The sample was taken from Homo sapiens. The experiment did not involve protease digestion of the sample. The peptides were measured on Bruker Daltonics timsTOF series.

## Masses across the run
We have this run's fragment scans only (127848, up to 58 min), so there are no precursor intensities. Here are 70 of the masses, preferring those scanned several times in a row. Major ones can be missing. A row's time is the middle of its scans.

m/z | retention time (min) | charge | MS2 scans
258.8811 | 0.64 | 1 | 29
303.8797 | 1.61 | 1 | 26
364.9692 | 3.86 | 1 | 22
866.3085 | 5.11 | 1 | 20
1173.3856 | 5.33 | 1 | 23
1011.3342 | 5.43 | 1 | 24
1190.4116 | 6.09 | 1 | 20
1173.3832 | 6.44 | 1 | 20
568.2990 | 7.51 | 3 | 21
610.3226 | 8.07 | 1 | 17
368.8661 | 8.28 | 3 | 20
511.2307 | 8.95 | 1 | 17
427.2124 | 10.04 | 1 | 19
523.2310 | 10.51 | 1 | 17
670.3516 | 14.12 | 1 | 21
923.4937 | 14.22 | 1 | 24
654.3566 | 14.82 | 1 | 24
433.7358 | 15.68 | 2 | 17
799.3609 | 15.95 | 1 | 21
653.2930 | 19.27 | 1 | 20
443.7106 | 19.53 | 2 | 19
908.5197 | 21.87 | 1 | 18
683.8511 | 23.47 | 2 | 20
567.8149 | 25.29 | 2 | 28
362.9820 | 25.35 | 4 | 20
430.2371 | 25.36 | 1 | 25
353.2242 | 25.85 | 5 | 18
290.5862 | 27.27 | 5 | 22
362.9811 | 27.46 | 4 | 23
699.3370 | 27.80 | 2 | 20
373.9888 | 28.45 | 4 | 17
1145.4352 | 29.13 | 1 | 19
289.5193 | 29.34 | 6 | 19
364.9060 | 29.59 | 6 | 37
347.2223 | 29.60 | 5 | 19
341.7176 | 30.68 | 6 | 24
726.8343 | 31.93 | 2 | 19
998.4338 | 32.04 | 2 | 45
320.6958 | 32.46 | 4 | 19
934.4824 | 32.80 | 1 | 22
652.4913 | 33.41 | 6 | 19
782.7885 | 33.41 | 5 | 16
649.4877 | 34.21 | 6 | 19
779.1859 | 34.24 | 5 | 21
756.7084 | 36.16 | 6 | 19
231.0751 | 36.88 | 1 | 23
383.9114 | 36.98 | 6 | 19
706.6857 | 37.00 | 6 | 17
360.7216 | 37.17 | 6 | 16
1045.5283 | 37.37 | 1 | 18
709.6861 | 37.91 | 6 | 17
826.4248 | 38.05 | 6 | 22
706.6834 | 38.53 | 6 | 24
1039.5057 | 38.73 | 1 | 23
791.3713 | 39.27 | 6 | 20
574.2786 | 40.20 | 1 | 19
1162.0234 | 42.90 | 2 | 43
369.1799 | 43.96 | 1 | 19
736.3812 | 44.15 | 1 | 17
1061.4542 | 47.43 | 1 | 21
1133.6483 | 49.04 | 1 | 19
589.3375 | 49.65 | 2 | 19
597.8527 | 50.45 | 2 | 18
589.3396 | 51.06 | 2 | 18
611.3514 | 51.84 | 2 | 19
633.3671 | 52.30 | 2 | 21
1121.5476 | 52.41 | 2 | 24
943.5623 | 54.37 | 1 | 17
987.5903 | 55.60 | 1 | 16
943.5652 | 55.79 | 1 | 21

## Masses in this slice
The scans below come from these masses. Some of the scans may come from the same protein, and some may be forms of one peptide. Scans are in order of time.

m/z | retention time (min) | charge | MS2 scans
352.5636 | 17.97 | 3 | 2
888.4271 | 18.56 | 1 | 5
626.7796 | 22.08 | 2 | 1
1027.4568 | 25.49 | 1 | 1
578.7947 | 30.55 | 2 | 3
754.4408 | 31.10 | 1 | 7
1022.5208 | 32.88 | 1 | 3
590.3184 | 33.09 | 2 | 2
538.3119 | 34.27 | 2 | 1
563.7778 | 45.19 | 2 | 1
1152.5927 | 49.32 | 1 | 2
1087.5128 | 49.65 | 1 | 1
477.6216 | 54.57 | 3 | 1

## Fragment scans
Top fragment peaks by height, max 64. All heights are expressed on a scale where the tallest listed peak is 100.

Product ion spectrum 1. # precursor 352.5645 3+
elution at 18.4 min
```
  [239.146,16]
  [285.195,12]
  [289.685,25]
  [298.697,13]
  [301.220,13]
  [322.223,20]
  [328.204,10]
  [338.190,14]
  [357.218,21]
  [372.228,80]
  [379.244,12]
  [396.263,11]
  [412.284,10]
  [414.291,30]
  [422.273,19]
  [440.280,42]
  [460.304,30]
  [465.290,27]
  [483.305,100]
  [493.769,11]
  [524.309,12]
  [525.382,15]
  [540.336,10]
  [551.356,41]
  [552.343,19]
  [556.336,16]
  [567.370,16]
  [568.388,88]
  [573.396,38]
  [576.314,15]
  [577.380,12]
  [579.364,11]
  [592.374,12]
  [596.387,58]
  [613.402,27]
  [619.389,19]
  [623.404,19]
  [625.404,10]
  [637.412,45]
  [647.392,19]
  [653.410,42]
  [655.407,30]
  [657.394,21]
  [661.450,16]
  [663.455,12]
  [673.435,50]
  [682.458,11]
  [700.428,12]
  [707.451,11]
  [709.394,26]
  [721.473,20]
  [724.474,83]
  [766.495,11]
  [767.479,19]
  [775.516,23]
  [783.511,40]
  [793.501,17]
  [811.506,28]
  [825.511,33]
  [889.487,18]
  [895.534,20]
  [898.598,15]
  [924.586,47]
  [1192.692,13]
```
Identified fragments: no assignments
Candidate: none found

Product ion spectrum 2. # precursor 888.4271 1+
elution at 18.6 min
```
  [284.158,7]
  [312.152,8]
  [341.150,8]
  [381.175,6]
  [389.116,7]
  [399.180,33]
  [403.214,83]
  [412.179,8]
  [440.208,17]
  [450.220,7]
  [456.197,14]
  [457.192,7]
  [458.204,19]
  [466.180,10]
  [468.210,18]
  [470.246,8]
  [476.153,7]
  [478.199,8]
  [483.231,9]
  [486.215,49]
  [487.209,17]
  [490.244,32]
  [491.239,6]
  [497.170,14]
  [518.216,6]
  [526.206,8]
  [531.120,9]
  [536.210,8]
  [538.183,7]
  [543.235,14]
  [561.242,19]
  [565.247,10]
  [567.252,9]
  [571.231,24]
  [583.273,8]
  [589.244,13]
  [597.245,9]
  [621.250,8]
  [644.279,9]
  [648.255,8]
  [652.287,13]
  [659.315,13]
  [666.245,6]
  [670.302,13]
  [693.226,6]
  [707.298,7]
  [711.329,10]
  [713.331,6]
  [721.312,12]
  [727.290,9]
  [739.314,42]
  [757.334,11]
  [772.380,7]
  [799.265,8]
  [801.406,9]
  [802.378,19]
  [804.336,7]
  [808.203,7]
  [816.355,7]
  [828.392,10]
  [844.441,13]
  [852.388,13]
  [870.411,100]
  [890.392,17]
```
Identified fragments: 284.158 = b3 | 312.152 = int. PVD | 381.175 = b4-H2O | 399.180 = b4 | 403.214 = y4 | 468.210 = b5-H2O | 486.215 = b5 | 490.244 = y5 | 491.239 = y5 iso1 | 565.247 = b6-H2O | 583.273 = b6 | 652.287 = b7-H2O | 670.302 = b7 | 739.314 = b8-H2O | 757.334 = b8 | 801.406 = y8 | 870.411 = p-H2O
Candidate: SPVDSPSSL
Confidence in the match: firm
Source protein: Mitogen-activated protein kinase kinase kinase 1 (MAP3K1, Q13233)

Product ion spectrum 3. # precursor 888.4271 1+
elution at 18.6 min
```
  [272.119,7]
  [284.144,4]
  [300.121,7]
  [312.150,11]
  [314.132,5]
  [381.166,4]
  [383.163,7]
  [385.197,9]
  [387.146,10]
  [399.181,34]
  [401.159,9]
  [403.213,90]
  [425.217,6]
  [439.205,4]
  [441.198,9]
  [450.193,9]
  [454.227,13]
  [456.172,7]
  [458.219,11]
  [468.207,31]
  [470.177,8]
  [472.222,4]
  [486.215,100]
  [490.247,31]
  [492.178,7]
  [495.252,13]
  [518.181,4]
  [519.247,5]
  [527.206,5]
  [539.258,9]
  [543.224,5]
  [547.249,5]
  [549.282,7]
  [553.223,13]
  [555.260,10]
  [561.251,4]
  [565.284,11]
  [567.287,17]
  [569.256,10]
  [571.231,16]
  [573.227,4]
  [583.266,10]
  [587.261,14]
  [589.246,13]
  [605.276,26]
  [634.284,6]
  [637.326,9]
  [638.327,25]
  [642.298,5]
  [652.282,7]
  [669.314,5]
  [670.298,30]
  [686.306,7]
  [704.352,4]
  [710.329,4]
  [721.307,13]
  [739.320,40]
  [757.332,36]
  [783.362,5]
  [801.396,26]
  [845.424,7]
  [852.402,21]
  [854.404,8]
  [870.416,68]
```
Same precursor as scan 2 and at about the same time. The peaks in common include that scan's b4, b5, b6, b7, b8, y4, y5 and y8.
Identified fragments: 272.119 = int. SPS | 300.121 = int. DSP | 312.150 = int. PVD | 381.166 = b4-H2O | 385.197 = y4-H2O | 387.146 = int. DSPS | 399.181 = b4 | 403.213 = y4 | 458.219 = a5 | 468.207 = b5-H2O | 486.215 = b5 | 490.247 = y5 | 583.266 = b6 | 587.261 = y6-H2O | 605.276 = y6 | 642.298 = a7 | 652.282 = b7-H2O | 670.298 = b7 | 704.352 = y7 | 739.320 = b8-H2O | 757.332 = b8 | 801.396 = y8 | 870.416 = p-H2O
Candidate: SPVDSPSSL
Confidence in the match: firm
Source protein: Mitogen-activated protein kinase kinase kinase 1 (MAP3K1, Q13233)

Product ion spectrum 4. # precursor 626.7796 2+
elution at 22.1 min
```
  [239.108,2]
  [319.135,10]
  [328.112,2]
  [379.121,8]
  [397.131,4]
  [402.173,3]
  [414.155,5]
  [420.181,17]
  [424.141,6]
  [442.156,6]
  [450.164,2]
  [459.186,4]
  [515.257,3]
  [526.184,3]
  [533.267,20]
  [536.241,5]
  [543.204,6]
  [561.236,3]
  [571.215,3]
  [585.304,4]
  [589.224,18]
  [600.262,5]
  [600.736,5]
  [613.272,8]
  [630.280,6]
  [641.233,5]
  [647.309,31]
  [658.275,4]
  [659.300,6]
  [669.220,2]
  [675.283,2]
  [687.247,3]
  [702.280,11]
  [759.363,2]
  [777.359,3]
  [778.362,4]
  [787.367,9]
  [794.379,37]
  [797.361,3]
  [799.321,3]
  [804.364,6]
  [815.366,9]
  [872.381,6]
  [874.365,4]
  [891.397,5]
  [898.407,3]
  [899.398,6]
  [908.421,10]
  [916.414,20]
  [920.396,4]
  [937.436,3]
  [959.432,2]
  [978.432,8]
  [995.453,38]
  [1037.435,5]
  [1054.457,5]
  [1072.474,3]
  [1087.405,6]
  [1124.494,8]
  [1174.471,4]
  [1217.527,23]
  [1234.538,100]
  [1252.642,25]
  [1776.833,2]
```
Identified fragments: 239.108 = int. TH | 319.135 = y2 | 328.112 = b3-NH3 | 402.173 = y3-H2O | 420.181 = y3 | 442.156 = b4-NH3 | 459.186 = b4 | 515.257 = y4-H2O | 533.267 = y4 | 536.241 = b9 2+ | 589.224 = b5-NH3 | 630.280 = y5-NH3 | 647.309 = y5 | 702.280 = b6-H2O | 777.359 = y6-NH3 | 794.379 = y6 | 815.366 = b7-H2O | 891.397 = y7-NH3 | 908.421 = y7 | 916.414 = b8-H2O | 978.432 = y8-NH3 | 995.453 = y8 | 1054.457 = b9-NH3 | 1124.494 = y9
Candidate: QESNFNLTHY
Confidence in the match: firm
Source protein: Mitogen-activated protein kinase kinase kinase 1 (MAP3K1, Q13233)

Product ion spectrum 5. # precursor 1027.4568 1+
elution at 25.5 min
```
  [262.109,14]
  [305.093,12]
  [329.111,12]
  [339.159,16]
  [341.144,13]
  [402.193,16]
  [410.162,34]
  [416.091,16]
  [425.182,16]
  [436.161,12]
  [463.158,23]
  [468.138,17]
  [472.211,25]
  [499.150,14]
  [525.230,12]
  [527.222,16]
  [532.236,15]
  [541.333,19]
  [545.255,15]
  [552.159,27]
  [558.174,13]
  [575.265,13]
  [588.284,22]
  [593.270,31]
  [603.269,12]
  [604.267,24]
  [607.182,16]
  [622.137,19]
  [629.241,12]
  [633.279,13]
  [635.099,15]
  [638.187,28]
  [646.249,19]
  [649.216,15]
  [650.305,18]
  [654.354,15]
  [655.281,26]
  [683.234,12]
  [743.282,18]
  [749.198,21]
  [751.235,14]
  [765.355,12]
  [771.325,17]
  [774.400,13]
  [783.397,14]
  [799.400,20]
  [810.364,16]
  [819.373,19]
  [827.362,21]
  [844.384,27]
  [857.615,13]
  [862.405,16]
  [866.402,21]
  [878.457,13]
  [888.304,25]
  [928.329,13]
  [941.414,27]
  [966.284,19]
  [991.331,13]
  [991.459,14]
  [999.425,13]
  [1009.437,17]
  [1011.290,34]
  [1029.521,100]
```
Identified fragments: 425.182 = y4 | 532.236 = b5 | 575.265 = y6-H2O | 593.270 = y6 | 603.269 = b6 | 650.305 = y7 | 765.355 = y8 | 844.384 = b9-H2O | 862.405 = b9 | 1009.437 = p-H2O
Candidate: YVDGPASTAF
Confidence in the match: good
Source protein: Lanosterol synthase (LSS, P48449)

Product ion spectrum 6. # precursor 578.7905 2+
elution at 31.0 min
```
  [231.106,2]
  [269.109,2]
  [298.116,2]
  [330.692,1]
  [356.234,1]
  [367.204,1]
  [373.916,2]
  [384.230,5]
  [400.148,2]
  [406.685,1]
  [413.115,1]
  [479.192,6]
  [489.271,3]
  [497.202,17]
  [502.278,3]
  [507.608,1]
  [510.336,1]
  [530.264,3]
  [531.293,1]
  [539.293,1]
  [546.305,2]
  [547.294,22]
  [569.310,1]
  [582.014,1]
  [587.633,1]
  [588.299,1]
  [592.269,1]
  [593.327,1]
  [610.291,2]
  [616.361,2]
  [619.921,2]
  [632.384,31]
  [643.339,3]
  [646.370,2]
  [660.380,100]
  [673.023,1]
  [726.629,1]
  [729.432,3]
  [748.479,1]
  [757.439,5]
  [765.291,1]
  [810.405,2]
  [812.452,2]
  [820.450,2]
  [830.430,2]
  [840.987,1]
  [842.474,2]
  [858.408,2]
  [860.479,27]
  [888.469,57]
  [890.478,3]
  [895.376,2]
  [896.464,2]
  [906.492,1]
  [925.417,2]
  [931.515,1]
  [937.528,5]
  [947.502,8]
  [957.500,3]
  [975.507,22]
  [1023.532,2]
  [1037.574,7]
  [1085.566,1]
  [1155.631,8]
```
Identified fragments: 269.109 = y2 | 330.692 = b5 2+ | 356.234 = a3 | 367.204 = b3-NH3 | 384.230 = b3 | 400.148 = y3 | 479.192 = y4-H2O | 497.202 = y4 | 530.264 = b4-NH3 | 547.294 = b4 | 592.269 = y5-H2O | 610.291 = y5 | 632.384 = a5 | 643.339 = b5-NH3 | 660.380 = b5 | 729.432 = a6 | 757.439 = b6 | 860.479 = a7 | 888.469 = b7 | 947.502 = a8 | 957.500 = b8-H2O | 975.507 = b8
Candidate: RQVYLPMSY
Confidence in the match: firm
Source protein: Lanosterol synthase (LSS, P48449)

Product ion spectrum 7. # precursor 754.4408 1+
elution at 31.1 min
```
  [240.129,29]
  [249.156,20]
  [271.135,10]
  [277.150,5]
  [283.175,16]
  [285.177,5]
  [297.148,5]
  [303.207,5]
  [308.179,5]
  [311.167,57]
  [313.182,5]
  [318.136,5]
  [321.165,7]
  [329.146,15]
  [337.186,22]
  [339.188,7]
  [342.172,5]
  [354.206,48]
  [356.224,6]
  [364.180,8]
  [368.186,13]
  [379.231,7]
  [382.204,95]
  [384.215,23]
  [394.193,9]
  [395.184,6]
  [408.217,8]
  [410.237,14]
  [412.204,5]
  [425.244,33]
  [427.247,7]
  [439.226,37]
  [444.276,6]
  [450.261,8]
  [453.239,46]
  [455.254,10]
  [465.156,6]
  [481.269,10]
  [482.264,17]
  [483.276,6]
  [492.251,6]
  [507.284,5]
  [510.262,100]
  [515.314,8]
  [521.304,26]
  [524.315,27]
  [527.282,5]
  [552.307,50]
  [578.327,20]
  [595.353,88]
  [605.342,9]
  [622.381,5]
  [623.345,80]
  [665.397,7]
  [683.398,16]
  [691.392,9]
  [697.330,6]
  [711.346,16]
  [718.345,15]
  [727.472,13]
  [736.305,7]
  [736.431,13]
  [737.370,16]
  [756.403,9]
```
Identified fragments: 240.129 = b3 | 271.135 = int. AAAG | 283.175 = a4 | 311.167 = b4 | 313.182 = int. AAGL | 354.206 = a5 | 382.204 = b5 | 425.244 = a6 | 439.226 = int. PAAAAG | 444.276 = y5 | 453.239 = b6 | 482.264 = a7 | 483.276 = a7 iso1 | 492.251 = b7-H2O | 510.262 = b7 | 515.314 = y6 | 595.353 = a8 | 605.342 = b8-H2O | 623.345 = b8 | 683.398 = y8 | 736.431 = p-H2O
Candidate: APAAAAGLL
Confidence in the match: firm
Source protein: Mitogen-activated protein kinase kinase kinase 1 (MAP3K1, Q13233)

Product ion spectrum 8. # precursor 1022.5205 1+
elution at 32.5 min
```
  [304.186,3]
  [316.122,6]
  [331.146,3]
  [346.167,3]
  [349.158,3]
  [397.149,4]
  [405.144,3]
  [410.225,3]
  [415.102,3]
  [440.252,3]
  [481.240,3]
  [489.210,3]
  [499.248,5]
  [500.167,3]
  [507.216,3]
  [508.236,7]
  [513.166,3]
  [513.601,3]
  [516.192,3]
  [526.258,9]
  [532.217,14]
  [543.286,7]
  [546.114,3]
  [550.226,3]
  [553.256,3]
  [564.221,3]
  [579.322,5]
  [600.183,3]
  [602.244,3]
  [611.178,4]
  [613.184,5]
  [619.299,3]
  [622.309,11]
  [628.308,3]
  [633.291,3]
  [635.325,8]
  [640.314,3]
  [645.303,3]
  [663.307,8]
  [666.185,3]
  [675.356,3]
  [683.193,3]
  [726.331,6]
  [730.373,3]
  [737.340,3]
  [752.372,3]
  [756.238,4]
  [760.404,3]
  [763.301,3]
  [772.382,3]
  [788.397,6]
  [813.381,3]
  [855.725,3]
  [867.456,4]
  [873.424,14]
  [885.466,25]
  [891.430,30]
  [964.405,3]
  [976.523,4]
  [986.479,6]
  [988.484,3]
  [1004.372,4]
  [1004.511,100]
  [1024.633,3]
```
Identified fragments: 316.122 = int. NSN | 349.158 = b3 | 526.258 = int. PNSNL | 532.217 = b5-H2O | 550.226 = b5 | 635.325 = a6 | 645.303 = b6-H2O | 663.307 = b6 | 788.397 = y7 | 867.456 = y8-H2O | 873.424 = b8-H2O | 885.466 = y8 | 891.430 = b8 | 1004.511 = p-H2O
Candidate: HPNSNLLDL
Confidence in the match: firm
Source protein: AP-2 complex subunit beta (AP2B1, P63010)

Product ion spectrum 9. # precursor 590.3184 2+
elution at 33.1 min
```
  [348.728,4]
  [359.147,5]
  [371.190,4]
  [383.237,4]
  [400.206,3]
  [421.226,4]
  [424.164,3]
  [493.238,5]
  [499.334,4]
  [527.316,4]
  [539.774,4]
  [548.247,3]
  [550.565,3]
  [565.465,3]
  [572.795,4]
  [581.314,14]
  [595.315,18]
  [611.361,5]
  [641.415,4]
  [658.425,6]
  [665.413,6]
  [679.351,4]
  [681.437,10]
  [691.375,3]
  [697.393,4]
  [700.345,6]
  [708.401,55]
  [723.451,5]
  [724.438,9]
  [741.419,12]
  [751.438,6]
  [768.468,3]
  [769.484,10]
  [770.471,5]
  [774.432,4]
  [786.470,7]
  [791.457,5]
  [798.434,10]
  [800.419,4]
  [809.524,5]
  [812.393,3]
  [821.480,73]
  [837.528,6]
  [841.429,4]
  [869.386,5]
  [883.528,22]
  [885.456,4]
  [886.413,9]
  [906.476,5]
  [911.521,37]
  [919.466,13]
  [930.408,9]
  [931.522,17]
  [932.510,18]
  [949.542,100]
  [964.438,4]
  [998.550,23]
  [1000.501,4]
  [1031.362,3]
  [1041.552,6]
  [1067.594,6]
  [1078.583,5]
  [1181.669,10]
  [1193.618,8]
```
Identified fragments: 359.147 = b3 | 371.190 = int. EQL | 581.314 = p-H2O 2+ | 595.315 = y5 | 691.375 = y6-NH3 | 708.401 = y6 | 741.419 = b6 | 798.434 = b7 | 821.480 = y7 | 883.528 = a8 | 911.521 = b8 | 931.522 = y8-H2O | 932.510 = y8-NH3 | 949.542 = y8 | 998.550 = b9 | 1078.583 = y9
Candidate: TEQLLRGLSY
Confidence in the match: firm
Source protein: Mitogen-activated protein kinase kinase kinase 1 (MAP3K1, Q13233)

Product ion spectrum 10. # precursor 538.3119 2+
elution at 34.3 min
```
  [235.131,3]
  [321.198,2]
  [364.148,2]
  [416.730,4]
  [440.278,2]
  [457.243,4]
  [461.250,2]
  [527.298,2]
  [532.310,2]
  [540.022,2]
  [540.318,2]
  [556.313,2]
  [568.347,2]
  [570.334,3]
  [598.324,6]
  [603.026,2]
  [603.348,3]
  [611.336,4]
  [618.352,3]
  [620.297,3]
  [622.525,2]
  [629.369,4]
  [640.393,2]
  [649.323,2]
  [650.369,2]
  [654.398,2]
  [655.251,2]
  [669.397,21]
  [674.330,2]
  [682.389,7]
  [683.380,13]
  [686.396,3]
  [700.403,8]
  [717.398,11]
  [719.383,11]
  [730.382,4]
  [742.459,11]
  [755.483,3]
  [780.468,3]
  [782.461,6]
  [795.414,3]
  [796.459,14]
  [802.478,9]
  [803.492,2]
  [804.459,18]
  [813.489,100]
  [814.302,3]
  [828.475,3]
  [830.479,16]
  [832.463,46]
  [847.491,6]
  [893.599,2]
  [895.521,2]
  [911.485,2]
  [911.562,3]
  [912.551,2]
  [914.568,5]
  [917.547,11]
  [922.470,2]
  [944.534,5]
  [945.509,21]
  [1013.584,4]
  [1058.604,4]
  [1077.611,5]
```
Identified fragments: 603.348 = b5 | 629.369 = y5 | 717.398 = b6 | 742.459 = y6 | 796.459 = y7-NH3 | 802.478 = a7 | 803.492 = a7 iso1 | 813.489 = y7 | 830.479 = b7 | 895.521 = y8-NH3 | 912.551 = y8 | 944.534 = b8
Candidate: YVALRNINL
Confidence in the match: good
Other possibilities: YVLARGGLQV - speculative
Source protein: AP-2 complex subunit beta (AP2B1, P63010) (or a close relative)

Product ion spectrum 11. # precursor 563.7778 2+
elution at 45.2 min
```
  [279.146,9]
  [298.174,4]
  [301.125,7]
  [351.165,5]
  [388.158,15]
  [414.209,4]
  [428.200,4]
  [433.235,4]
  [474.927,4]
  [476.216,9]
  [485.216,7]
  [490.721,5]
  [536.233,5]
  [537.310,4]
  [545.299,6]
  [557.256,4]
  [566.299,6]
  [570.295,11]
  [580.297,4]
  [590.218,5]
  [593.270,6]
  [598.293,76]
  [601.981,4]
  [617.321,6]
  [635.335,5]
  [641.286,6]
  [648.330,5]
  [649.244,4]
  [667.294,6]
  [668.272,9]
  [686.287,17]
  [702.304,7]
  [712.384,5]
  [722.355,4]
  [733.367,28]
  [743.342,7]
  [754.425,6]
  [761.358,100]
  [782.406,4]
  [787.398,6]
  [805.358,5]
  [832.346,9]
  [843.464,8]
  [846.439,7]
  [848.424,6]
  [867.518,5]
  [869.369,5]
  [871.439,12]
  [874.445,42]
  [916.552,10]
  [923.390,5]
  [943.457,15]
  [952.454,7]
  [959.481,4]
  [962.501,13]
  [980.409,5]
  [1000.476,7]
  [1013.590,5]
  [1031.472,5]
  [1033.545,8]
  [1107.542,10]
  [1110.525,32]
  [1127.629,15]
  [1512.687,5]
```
Identified fragments: 298.174 = int. SPI | 301.125 = b2 | 388.158 = b3 | 485.216 = b4 | 570.295 = a5 | 580.297 = b5-H2O | 598.293 = b5 | 733.367 = a6 | 743.342 = b6-H2O | 761.358 = b6 | 846.439 = a7 | 874.445 = b7 | 943.457 = b8-H2O
Candidate: HYSPIYLSF
Confidence in the match: firm
Source protein: Squalene synthase (FDFT1, P37268)

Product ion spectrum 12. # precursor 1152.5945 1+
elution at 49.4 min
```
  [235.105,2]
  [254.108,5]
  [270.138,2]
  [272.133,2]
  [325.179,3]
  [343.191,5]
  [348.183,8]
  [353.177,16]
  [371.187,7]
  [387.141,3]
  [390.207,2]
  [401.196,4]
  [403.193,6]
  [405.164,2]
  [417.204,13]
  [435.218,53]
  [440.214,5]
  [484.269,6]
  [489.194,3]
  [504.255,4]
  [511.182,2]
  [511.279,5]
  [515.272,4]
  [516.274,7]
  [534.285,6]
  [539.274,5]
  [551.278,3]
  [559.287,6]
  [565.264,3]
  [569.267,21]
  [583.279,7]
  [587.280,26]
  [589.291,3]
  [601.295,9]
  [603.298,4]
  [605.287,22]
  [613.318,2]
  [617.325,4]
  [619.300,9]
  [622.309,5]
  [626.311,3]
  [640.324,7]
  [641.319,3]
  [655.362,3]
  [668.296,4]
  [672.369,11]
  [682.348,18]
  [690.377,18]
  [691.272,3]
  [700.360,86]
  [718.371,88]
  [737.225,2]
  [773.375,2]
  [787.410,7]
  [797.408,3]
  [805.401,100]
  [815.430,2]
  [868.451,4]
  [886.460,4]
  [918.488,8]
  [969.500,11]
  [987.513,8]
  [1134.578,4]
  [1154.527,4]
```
Identified fragments: 235.105 = b2 | 270.138 = int. PAT | 348.183 = b3 | 371.187 = int. PSSV | 417.204 = y4-H2O | 435.218 = y4 | 516.274 = y5-H2O | 534.285 = y5 | 539.274 = int. PSSVPA | 601.295 = b6-H2O | 603.298 = y6-H2O | 619.300 = b6 | 690.377 = a7 | 700.360 = b7-H2O | 718.371 = b7 | 797.408 = b8-H2O | 805.401 = y8 | 815.430 = b8 | 868.451 = b9-H2O | 886.460 = b9 | 918.488 = y9 | 969.500 = b10-H2O | 987.513 = b10 | 1134.578 = p-H2O
Candidate: SFIPSSVPATF
Confidence in the match: firm
Source protein: AP-2 complex subunit beta (AP2B1, P63010)

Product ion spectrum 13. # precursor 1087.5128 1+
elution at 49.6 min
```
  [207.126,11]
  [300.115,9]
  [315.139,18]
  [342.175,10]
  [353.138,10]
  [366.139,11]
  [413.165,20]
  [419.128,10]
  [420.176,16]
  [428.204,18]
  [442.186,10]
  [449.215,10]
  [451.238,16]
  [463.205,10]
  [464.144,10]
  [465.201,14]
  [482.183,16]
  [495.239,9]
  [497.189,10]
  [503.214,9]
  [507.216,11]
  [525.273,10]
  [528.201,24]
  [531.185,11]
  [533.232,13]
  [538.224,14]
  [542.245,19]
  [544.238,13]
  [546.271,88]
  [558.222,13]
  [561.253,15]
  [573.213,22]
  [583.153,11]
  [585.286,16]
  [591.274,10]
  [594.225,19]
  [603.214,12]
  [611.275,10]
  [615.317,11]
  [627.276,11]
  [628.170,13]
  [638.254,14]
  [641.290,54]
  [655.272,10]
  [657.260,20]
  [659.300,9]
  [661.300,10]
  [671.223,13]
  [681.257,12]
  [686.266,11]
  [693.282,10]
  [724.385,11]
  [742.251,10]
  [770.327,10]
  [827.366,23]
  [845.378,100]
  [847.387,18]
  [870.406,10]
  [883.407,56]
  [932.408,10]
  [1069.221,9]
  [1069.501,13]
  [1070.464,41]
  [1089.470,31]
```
Identified fragments: 300.115 = int. PSD | 449.215 = y3 | 528.201 = int. PSDPM | 542.245 = b5 | 546.271 = y4 | 641.290 = int. PSDPML | 661.300 = y5 | 770.327 = b7 | 827.366 = y7-H2O | 845.378 = y7 | 883.407 = b8 | 1069.501 = p-H2O | 1070.464 = p-NH3
Candidate: LEPSDPMLW
Confidence in the match: firm
Source protein: Mitogen-activated protein kinase kinase kinase 1 (MAP3K1, Q13233)

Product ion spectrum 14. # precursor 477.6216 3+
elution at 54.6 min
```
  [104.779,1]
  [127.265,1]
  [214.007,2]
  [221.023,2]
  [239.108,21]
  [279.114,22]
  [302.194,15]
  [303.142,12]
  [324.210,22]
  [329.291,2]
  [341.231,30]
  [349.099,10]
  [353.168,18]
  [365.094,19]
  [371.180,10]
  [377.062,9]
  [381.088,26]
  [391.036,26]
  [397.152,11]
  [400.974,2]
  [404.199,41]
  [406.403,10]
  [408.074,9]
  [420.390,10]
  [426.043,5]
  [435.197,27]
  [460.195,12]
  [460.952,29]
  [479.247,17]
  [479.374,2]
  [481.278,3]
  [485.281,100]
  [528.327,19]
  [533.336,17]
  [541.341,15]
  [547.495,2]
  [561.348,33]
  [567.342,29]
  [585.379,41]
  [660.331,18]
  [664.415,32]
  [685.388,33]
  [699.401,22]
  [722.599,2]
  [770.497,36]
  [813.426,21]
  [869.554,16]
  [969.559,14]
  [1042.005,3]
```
Identified fragments: no assignments
Candidate: no confident match

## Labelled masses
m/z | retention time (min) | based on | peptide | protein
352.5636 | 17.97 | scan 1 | unknown | -
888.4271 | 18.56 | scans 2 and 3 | SPVDSPSSL | MAP3K1
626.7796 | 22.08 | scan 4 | QESNFNLTHY | MAP3K1
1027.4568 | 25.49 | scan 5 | YVDGPASTAF | LSS
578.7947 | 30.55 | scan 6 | RQVYLPMSY | LSS
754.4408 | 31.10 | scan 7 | APAAAAGLL | MAP3K1
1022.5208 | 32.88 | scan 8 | HPNSNLLDL | AP2B1
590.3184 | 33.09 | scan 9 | TEQLLRGLSY | MAP3K1
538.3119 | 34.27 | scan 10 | YVALRNINL | AP2B1 (or a close relative)
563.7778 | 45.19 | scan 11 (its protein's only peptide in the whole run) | HYSPIYLSF | FDFT1 (rests on one peptide)
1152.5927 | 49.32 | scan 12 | SFIPSSVPATF | AP2B1
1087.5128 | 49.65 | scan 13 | LEPSDPMLW | MAP3K1
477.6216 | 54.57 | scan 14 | unknown | -

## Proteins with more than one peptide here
- Scans 2, 3, 4, 7, 9 and 13: 5 peptides of Mitogen-activated protein kinase kinase kinase 1 (MAP3K1, Q13233). These scans cover residues 36-44, 368-376, 507-515, 535-544 and 1350-1359 of its 1512 residues.
- Scans 5 and 6: 2 peptides of Lanosterol synthase (LSS, P48449). These scans cover residues 234-242 and 349-358 of its 732 residues.
- Scans 8, 10 and 12: 3 peptides of AP-2 complex subunit beta (AP2B1, P63010). These scans cover residues 191-199, 300-308 and 667-677 of its 937 residues. 1 of the peptides could also come from a close relative.